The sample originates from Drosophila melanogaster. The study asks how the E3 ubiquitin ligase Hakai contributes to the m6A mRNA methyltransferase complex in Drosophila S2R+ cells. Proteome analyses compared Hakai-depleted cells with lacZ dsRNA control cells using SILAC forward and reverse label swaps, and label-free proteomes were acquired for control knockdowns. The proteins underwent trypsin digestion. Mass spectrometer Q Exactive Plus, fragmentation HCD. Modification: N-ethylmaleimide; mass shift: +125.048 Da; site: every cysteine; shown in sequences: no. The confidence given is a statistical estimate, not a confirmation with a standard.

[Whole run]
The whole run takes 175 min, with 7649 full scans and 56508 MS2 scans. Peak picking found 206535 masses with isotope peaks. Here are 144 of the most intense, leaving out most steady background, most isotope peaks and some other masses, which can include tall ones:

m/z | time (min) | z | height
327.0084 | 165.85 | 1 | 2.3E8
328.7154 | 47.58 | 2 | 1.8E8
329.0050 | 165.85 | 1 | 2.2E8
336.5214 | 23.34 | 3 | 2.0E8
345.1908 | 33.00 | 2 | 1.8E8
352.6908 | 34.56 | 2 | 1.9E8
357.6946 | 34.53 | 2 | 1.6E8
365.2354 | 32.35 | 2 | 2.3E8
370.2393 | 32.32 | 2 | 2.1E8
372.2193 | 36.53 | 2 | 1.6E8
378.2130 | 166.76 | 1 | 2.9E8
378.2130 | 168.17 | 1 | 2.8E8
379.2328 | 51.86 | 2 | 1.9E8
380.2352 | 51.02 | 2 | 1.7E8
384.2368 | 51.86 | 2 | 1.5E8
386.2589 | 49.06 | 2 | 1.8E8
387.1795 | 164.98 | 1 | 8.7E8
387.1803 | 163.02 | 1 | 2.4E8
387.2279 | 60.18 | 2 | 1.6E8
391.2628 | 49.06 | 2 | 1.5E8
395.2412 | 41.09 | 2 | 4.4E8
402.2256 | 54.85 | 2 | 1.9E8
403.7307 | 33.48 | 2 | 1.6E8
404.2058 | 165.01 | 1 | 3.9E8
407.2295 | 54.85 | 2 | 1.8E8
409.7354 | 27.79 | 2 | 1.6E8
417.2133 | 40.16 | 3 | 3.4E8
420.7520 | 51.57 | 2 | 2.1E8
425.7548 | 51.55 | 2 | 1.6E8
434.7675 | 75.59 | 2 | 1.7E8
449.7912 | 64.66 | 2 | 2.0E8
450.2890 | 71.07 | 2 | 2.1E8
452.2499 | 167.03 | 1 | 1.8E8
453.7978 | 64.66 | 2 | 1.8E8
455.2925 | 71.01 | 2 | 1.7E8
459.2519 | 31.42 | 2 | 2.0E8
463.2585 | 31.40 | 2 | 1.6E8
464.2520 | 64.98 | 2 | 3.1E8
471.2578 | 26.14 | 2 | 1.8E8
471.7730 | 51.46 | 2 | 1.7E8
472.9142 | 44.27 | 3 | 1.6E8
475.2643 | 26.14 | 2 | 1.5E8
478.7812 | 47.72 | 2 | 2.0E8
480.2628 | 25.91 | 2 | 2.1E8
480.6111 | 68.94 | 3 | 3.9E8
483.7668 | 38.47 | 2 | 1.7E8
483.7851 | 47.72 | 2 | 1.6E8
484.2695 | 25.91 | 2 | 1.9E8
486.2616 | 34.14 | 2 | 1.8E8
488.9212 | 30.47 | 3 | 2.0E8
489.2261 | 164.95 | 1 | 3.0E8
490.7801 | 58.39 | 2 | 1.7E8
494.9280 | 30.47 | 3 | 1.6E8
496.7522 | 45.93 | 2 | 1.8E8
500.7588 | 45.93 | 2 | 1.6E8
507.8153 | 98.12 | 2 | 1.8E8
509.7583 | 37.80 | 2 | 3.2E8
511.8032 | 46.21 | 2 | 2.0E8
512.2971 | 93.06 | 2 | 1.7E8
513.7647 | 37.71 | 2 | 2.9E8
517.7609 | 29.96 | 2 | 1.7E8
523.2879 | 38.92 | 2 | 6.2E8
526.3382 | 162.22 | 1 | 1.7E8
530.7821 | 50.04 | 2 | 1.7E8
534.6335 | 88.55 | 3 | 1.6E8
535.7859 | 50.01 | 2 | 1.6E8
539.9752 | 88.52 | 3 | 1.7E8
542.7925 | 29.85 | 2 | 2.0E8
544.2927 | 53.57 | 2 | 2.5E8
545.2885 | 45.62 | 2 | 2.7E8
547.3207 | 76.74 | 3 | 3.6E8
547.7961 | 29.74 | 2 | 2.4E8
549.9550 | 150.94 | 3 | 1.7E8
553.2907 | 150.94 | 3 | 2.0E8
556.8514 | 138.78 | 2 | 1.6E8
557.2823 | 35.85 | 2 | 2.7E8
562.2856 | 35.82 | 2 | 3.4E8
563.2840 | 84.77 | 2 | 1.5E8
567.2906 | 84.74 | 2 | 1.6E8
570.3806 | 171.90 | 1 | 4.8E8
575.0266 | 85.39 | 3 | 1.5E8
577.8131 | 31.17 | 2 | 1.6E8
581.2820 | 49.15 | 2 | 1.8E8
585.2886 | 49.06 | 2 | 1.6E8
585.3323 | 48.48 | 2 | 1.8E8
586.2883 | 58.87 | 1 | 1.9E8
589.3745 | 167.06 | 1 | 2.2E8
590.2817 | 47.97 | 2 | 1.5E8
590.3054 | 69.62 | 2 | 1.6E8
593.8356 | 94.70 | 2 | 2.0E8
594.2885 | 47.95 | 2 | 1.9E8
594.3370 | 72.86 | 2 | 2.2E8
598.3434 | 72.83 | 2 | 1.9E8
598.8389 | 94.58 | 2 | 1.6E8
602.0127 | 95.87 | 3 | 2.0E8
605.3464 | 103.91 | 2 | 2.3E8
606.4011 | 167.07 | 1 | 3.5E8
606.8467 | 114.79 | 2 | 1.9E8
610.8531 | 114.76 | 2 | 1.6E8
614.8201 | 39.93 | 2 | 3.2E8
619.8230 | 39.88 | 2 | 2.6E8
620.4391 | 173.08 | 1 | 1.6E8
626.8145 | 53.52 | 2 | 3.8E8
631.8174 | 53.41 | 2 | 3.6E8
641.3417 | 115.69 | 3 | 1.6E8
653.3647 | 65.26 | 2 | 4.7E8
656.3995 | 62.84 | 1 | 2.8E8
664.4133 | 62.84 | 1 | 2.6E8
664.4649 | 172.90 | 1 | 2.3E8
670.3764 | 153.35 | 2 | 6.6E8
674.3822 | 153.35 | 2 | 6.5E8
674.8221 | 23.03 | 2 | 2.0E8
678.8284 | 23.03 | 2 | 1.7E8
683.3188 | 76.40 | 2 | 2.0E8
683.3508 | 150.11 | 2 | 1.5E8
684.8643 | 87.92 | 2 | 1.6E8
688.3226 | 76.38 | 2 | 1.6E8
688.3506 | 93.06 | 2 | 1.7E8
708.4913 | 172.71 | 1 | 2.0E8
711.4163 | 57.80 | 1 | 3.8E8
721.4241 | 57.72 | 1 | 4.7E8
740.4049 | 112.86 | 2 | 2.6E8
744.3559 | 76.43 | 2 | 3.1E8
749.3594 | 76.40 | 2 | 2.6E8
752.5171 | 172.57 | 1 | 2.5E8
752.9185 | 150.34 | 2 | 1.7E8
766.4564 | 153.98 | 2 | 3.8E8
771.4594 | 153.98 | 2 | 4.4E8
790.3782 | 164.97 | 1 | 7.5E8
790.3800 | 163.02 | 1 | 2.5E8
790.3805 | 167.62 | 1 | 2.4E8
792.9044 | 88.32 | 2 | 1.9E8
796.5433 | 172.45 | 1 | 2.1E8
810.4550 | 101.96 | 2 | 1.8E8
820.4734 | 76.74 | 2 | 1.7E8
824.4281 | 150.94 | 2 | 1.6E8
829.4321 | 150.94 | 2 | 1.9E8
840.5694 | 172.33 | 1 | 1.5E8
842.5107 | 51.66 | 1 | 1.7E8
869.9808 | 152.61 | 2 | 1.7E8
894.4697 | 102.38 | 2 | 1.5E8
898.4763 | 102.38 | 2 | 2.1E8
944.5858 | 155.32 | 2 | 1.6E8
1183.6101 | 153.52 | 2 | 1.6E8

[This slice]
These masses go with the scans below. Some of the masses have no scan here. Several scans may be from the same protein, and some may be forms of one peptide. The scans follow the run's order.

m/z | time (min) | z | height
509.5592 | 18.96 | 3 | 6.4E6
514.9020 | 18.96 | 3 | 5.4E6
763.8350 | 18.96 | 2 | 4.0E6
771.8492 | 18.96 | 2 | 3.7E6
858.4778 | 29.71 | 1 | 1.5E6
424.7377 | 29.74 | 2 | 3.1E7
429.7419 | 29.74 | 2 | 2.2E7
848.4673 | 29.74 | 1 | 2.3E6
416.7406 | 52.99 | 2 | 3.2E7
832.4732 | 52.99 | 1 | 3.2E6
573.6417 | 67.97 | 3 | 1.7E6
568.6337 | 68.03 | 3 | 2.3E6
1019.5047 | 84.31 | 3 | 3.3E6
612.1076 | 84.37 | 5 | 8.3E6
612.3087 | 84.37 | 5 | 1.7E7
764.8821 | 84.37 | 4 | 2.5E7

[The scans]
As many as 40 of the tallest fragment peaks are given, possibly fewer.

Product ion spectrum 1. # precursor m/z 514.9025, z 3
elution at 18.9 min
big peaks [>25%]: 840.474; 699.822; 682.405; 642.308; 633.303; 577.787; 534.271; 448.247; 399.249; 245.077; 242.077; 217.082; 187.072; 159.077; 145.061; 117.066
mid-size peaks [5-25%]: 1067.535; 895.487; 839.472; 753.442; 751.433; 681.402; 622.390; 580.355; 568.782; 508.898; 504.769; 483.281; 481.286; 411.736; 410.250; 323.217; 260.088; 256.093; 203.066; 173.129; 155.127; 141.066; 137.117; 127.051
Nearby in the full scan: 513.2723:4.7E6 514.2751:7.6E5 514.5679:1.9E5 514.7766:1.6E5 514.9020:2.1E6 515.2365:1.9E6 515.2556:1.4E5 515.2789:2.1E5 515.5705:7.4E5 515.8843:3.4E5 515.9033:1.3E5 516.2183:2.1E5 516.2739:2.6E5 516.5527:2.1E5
ID: GSDESGDGSESK[Label:13C(6)15N(2)]PFK[Label:13C(6)15N(2)]
Certainty: confident
From: Asparagine--tRNA ligase, cytoplasmic (AsnRS, Q9V434)
Peak labels: a2 = 117.066; b2-H2O = 127.051; y1-H2O = 137.117; b2 = 145.061; y1 = 155.127; internal SD = 203.066; internal ES = 217.082; b3-H2O = 242.077; internal DE = 245.077; b3 = 260.088; y3 = 399.249; y8(2+) = 448.247; parent-H2O(3+) = 508.898; y10(2+) = 534.271; y11-H2O(2+) = 568.782; y11(2+) = 577.787; y5 = 622.390; y12-H2O(2+) = 633.303; y12(2+) = 642.308; y13(2+) = 699.822; y6 = 751.433; y8 = 895.487; y10 = 1067.535

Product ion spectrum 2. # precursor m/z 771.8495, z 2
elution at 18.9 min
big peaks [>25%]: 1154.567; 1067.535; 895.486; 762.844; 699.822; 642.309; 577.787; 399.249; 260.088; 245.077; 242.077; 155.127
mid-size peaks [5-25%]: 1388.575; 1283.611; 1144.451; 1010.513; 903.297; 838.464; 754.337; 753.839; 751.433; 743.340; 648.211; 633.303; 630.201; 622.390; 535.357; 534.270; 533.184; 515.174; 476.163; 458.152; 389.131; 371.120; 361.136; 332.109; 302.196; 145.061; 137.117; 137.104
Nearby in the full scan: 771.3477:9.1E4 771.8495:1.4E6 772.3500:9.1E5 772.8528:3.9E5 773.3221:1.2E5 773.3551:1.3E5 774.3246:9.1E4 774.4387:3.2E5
The same neutral mass as scan 1, in a different charge state and at about the same time. The peaks in common include that scan's y5, y6, y8, y10, y10(2+), y11(2+), y12(2+) and y13(2+).
ID: GSDESGDGSESK[Label:13C(6)15N(2)]PFK[Label:13C(6)15N(2)]
Certainty: confident
From: Asparagine--tRNA ligase, cytoplasmic (AsnRS, Q9V434)
Peak labels: y1-H2O = 137.117; b2 = 145.061; y1 = 155.127; b3-H2O = 242.077; internal DE = 245.077; b3 = 260.088; y2 = 302.196; internal SDE = 332.109; a4 = 361.136; b4-H2O = 371.120; b4 = 389.131; y3 = 399.249; b5-H2O = 458.152; b5 = 476.163; b6-H2O = 515.174; b6 = 533.184; y10(2+) = 534.270; y4 = 535.357; y11(2+) = 577.787; y5 = 622.390; b7-H2O = 630.201; y12-H2O(2+) = 633.303; y12(2+) = 642.309; b7 = 648.211; y13(2+) = 699.822; y14(2+) = 743.340; y6 = 751.433; parent-H2O(2+) = 762.844; y7 = 838.464; y8 = 895.486; b10-H2O = 903.297; y9 = 1010.513; y10 = 1067.535; b12 = 1144.451; y11 = 1154.567; y12 = 1283.611; b14 = 1388.575

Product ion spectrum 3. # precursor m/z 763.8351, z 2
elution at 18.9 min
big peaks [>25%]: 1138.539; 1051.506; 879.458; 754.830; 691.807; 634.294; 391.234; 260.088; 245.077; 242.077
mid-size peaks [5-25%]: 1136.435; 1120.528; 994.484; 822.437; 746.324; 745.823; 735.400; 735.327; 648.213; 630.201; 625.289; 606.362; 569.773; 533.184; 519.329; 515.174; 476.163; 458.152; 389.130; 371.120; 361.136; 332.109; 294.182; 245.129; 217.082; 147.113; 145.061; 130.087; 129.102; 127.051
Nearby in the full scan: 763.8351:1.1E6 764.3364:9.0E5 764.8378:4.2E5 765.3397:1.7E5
Relative to scan 2, the neutral mass is about 16.03 Da lighter. The peaks in common include scan 2's b2, b3, b4, b5, b6 and b7. Moved by the same mass: scan 2's y4 to 519.329, y5 to 606.362, y6 to 735.400, y7 to 822.437, y8 to 879.458.
ID: GSDESGDGSESKPFK
Certainty: confident
From: Asparagine--tRNA ligase, cytoplasmic (AsnRS, Q9V434)
Peak labels: b2-H2O = 127.051; y1-H2O = 129.102; y1-NH3 = 130.087; b2 = 145.061; y1 = 147.113; internal ES = 217.082; b3-H2O = 242.077; internal DE = 245.077; internal PF = 245.129; b3 = 260.088; y2 = 294.182; internal SDE = 332.109; a4 = 361.136; b4-H2O = 371.120; b4 = 389.130; y3 = 391.234; b5-H2O = 458.152; b5 = 476.163; b6-H2O = 515.174; y4 = 519.329; b6 = 533.184; y11(2+) = 569.773; y5 = 606.362; y12-H2O(2+) = 625.289; b7-H2O = 630.201; y12(2+) = 634.294; b7 = 648.213; y13(2+) = 691.807; y14(2+) = 735.327; y6 = 735.400; parent-H2O(2+) = 754.830; y7 = 822.437; y8 = 879.458; y9 = 994.484; y10 = 1051.506; y11-H2O = 1120.528; b12 = 1136.435; y11 = 1138.539

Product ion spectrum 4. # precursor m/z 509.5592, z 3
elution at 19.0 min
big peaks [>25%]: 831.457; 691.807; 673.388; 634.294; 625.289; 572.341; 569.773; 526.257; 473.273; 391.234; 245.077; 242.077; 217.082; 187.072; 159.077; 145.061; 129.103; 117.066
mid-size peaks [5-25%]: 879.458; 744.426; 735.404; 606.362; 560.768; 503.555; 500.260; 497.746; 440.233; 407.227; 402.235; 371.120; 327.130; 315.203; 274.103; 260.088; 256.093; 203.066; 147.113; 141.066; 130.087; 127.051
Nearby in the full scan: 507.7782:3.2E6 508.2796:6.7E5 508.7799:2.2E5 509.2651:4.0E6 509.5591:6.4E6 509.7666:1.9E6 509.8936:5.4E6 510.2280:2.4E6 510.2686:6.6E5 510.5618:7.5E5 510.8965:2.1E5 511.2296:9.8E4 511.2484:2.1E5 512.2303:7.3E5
The same neutral mass as scan 3, at another charge and at about the same time. The peaks in common include scan 3's y1, y3, y5, y6, y8, y11(2+), y12(2+) and y13(2+).
ID: GSDESGDGSESKPFK
Certainty: confident
From: Asparagine--tRNA ligase, cytoplasmic (AsnRS, Q9V434)
Peak labels: a2 = 117.066; b2-H2O = 127.051; y1-H2O = 129.103; y1-NH3 = 130.087; b2 = 145.061; y1 = 147.113; internal SD = 203.066; internal ES = 217.082; b3-H2O = 242.077; internal DE = 245.077; internal ESG-H2O = 256.093; b3 = 260.088; internal ESG = 274.103; b4-H2O = 371.120; y3 = 391.234; y8(2+) = 440.233; y9(2+) = 497.746; parent-H2O(3+) = 503.555; y10(2+) = 526.257; y11-H2O(2+) = 560.768; y11(2+) = 569.773; y5 = 606.362; y12-H2O(2+) = 625.289; y12(2+) = 634.294; y13(2+) = 691.807; y6 = 735.404; y8 = 879.458

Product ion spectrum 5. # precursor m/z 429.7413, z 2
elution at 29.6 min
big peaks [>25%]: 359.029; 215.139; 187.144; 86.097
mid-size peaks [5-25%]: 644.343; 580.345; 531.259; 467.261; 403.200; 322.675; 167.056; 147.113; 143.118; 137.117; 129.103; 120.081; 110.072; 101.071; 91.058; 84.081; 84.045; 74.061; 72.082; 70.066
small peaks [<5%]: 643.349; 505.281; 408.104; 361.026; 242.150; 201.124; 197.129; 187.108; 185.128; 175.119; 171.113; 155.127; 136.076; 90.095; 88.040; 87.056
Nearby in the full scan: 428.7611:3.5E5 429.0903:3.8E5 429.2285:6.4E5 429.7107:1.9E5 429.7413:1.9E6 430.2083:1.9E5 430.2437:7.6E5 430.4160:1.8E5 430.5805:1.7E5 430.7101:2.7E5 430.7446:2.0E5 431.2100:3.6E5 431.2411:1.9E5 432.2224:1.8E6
ID: TILQAM[Oxidation]R[Label:13C(6)15N(4)]
Certainty: confident
From: Asparagine--tRNA ligase, cytoplasmic (AsnRS, Q9V434)
Peak labels: a1 = 74.061; immonium Q-NH3 = 84.045; immonium L/I = 86.097; immonium Q = 101.071; y1 = 185.128; a2 = 187.144; b2-H2O = 197.129; b2 = 215.139; internal LQ = 242.150; y5(2+) = 322.675; y3 = 403.200; y4-CH4SO = 467.261; y4 = 531.259; y5-CH4SO = 580.345; y5 = 644.343

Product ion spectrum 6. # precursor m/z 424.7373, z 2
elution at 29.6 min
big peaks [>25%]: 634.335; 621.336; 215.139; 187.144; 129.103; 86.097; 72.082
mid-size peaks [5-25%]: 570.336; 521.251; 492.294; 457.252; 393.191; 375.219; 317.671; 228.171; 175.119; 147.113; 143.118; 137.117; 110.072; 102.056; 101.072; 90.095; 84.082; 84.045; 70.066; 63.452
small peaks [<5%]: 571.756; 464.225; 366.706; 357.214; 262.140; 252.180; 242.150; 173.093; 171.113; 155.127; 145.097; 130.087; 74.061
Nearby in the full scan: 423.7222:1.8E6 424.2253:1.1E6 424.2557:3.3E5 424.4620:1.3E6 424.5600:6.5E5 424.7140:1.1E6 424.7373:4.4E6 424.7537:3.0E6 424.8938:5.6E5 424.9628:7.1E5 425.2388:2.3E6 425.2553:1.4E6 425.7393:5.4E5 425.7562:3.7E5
Against scan 5, the neutral mass is about 10.01 Da lighter. Shared peaks include scan 5's b2. Moved by the same mass, divided by the ion's charge: scan 5's y1 to 175.119, y3 to 393.191, y4 to 521.251, y5 to 634.335, y5(2+) to 317.671.
ID: TILQAM[Oxidation]R
Certainty: fairly confident
From: Asparagine--tRNA ligase, cytoplasmic (AsnRS, Q9V434)
Peak labels: a1 = 74.061; immonium Q-NH3 = 84.045; immonium L/I = 86.097; immonium Q = 101.072; y1 = 175.119; a2 = 187.144; b2 = 215.139; internal LQ = 242.150; y5(2+) = 317.671; y3 = 393.191; y4-CH4SO = 457.252; y4 = 521.251; y5-CH4SO = 570.336; y5 = 634.335

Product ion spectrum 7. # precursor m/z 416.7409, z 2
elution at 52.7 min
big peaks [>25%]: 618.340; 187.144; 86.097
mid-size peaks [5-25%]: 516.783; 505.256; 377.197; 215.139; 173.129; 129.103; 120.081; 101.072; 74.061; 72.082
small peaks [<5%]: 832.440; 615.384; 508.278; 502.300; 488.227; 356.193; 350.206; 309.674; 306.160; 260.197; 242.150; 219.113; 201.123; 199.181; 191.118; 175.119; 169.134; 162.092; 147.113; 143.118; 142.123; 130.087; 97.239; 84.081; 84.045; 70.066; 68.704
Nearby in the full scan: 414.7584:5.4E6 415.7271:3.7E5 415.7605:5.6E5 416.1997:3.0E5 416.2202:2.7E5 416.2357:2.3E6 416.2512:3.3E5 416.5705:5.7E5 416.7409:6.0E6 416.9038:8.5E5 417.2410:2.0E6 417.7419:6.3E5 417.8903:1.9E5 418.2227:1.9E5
Against scan 6, the neutral mass is about 15.99 Da lighter. The peaks in common include scan 6's b2 and y1. Shifted by that mass, divided by the ion's charge: that scan's y3 to 377.197, y4 to 505.256, y5 to 618.340, y5(2+) to 309.674.
ID: TILQAMR
Certainty: confident
From: Asparagine--tRNA ligase, cytoplasmic (AsnRS, Q9V434)
Peak labels: a1 = 74.061; immonium Q-NH3 = 84.045; immonium L/I = 86.097; immonium Q = 101.072; y1 = 175.119; a2 = 187.144; b2 = 215.139; internal LQ = 242.150; y2 = 306.160; y5(2+) = 309.674; y3 = 377.197; y4-NH3 = 488.227; y4 = 505.256; y5 = 618.340

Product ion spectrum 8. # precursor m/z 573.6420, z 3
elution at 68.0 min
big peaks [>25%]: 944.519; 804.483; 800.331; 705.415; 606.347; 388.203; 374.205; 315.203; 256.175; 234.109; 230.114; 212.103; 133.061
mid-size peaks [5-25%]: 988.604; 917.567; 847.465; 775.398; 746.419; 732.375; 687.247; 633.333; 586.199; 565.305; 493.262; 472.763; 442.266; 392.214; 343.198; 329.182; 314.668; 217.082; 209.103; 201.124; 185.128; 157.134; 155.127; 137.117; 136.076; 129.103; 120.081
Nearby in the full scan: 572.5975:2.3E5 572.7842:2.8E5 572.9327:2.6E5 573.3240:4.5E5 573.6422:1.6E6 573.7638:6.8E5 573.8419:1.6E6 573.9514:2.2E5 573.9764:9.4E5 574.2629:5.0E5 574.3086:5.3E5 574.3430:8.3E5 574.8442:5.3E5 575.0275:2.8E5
ID: HAGK[Label:13C(6)15N(2)]EPFPTIYVDTK[Label:13C(6)15N(2)]
Certainty: confident
From: Asparagine--tRNA ligase, cytoplasmic (AsnRS, Q9V434)
Peak labels: immonium F = 120.081; immonium Y = 136.076; y1-H2O = 137.117; y1 = 155.127; b2 = 209.103; y2 = 256.175; b6(2+) = 314.668; b7(2+) = 388.203; y8(2+) = 472.763; y5 = 633.333; b13(2+) = 732.375; y6 = 746.419; b7 = 775.398; y7 = 847.465; y8 = 944.519

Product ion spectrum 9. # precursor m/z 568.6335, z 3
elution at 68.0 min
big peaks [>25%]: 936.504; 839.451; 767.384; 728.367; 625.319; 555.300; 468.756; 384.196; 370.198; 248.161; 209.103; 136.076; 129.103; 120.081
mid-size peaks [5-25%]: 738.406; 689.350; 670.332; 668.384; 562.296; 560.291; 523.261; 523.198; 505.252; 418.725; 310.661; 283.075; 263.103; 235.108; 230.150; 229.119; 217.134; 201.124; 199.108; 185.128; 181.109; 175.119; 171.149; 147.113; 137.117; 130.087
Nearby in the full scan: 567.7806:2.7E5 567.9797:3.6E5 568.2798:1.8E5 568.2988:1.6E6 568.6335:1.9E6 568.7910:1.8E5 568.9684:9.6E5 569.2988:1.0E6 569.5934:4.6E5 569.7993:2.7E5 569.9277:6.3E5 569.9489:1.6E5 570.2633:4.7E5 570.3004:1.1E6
ID: HAGKEPFPTIYVDTK picked at isotope +1
Certainty: confident
From: Asparagine--tRNA ligase, cytoplasmic (AsnRS, Q9V434)
Peak labels: immonium F = 120.081; y1-H2O = 129.103; y1-NH3 = 130.087; immonium Y = 136.076; y1 = 147.113; a2 = 181.109; internal PT = 199.108; b2 = 209.103; y2-H2O = 230.150; y2 = 248.161; b6(2+) = 310.661; b7(2+) = 384.196; y8(2+) = 468.756; b5-H2O = 505.252; b5 = 523.261; parent-H2O(3+) = 562.296; y5 = 625.319; internal PTIYVD = 689.350; b13(2+) = 728.367; y6 = 738.406; b7 = 767.384; y7 = 839.451; y8 = 936.504

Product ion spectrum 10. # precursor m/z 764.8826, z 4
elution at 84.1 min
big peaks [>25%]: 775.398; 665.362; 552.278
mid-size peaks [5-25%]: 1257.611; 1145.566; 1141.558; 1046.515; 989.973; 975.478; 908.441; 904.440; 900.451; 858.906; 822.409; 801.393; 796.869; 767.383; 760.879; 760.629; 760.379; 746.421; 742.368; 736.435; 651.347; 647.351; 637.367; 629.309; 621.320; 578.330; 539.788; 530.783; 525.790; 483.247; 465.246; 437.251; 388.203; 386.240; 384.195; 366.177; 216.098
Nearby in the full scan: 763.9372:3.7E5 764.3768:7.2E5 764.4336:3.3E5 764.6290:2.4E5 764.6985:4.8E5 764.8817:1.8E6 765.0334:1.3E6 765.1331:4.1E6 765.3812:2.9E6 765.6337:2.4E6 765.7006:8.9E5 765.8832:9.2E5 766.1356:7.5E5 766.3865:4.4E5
ID: HAGKEPFPTIYVDTKDPNAAEPYEPAAK
Certainty: fairly confident
From: Asparagine--tRNA ligase, cytoplasmic (AsnRS, Q9V434)
Peak labels: b7(2+) = 384.195; y4 = 386.240; y7(2+) = 388.203; b9(2+) = 483.247; b10-H2O(2+) = 530.783; b10(2+) = 539.788; b11(2+) = 621.320; y12(2+) = 629.309; parent-H2O(4+) = 760.379; parent-NH3(4+) = 760.629; parent-NH3(4+) M+1 = 760.879; b7 = 767.383; y7 = 775.398; y15(2+) = 801.393; y16(2+) = 858.906; b16(2+) = 900.451; y8 = 904.440; y17(2+) = 908.441; y9 = 975.478; y18(2+) = 989.973; y10 = 1046.515; b21(2+) = 1141.558; y21(2+) = 1145.566; y12 = 1257.611

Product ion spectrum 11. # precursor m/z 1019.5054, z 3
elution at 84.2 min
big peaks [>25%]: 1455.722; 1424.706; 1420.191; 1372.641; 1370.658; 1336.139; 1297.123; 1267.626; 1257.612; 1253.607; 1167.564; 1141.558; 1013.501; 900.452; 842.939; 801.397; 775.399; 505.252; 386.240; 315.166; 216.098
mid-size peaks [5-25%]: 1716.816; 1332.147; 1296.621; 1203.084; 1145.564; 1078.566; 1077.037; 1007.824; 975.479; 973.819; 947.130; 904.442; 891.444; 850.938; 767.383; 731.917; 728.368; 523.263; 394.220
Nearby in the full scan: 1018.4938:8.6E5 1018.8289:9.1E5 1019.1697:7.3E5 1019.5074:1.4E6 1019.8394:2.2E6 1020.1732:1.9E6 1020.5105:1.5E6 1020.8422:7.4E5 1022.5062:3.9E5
The same neutral mass as scan 10, at another charge and at about the same time. The peaks in common include scan 10's b21(2+), y4, y7, y8, y9, y12, y15(2+) and y21(2+).
ID: HAGKEPFPTIYVDTKDPNAAEPYEPAAK
Certainty: confident
From: Asparagine--tRNA ligase, cytoplasmic (AsnRS, Q9V434)
Peak labels: internal GKE = 315.166; y4 = 386.240; b4 = 394.220; b5-H2O = 505.252; b5 = 523.263; b13(2+) = 728.368; b7 = 767.383; y7 = 775.399; y15(2+) = 801.397; b15(2+) = 842.939; b16-H2O(2+) = 891.444; b16(2+) = 900.452; y8 = 904.442; y27(3+) = 973.819; y9 = 975.479; parent-H2O(3+) = 1013.501; b20(2+) = 1077.037; b10 = 1078.566; b21(2+) = 1141.558; y21(2+) = 1145.564; y12 = 1257.612; y23(2+) = 1267.626; y24(2+) = 1332.147; b24(2+) = 1336.139; y13 = 1372.641; b26(2+) = 1420.191; y26(2+) = 1424.706; b13 = 1455.722; y16 = 1716.816

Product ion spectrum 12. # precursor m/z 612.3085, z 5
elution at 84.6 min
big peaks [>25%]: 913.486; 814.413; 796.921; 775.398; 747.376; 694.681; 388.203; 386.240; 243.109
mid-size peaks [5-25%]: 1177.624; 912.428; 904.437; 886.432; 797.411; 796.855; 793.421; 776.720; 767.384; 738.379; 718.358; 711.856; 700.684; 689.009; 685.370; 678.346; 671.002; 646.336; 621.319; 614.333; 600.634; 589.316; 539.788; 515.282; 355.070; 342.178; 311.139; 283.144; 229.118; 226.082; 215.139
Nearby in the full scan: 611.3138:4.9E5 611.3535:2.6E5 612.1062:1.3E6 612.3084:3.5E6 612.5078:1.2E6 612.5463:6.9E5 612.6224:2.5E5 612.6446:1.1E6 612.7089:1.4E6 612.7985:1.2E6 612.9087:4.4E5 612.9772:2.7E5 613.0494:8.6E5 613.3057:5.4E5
ID: HAGKEPFPTIYVDTKDPNAAEPYEPAAK picked at isotope +1
Certainty: fairly confident
From: Asparagine--tRNA ligase, cytoplasmic (AsnRS, Q9V434)
Peak labels: internal TI = 215.139; y4 = 386.240; y7(2+) = 388.203; y5 = 515.282; b10(2+) = 539.788; b16(3+) = 600.634; b11(2+) = 621.319; b18(3+) = 671.002; y6 = 678.346; b19(3+) = 694.681; b20(3+) = 718.358; b7 = 767.384; y7 = 775.398; y8-H2O = 886.432; y8 = 904.437

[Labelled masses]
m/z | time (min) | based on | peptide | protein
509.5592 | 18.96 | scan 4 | GSDESGDGSESKPFK | AsnRS
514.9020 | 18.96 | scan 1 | GSDESGDGSESK[Label:13C(6)15N(2)]PFK[Label:13C(6)15N(2)] | AsnRS
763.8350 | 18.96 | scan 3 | GSDESGDGSESKPFK | AsnRS
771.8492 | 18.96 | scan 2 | GSDESGDGSESK[Label:13C(6)15N(2)]PFK[Label:13C(6)15N(2)] | AsnRS
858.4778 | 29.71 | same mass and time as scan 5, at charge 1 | TILQAM[Oxidation]R[Label:13C(6)15N(4)] | AsnRS
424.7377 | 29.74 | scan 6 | TILQAM[Oxidation]R | AsnRS
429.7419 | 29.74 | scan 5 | TILQAM[Oxidation]R[Label:13C(6)15N(4)] | AsnRS
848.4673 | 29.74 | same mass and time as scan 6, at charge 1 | TILQAM[Oxidation]R | AsnRS
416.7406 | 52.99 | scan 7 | TILQAMR | AsnRS
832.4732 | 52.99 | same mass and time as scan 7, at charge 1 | TILQAMR | AsnRS
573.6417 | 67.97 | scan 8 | HAGK[Label:13C(6)15N(2)]EPFPTIYVDTK[Label:13C(6)15N(2)] | AsnRS
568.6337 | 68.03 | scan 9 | HAGKEPFPTIYVDTK picked at isotope +1 | AsnRS
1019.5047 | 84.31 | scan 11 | HAGKEPFPTIYVDTKDPNAAEPYEPAAK | AsnRS
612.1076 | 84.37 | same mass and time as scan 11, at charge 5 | HAGKEPFPTIYVDTKDPNAAEPYEPAAK | AsnRS
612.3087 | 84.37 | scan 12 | HAGKEPFPTIYVDTKDPNAAEPYEPAAK picked at isotope +1 | AsnRS
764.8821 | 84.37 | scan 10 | HAGKEPFPTIYVDTKDPNAAEPYEPAAK | AsnRS

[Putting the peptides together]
- Scans 1, 2, 3, 4, 5, 6, 7, 8, 9, 10, 11 and 12: 4 peptides of Asparagine--tRNA ligase, cytoplasmic (AsnRS, Q9V434). These scans cover residues 21-70 of its 558 residues.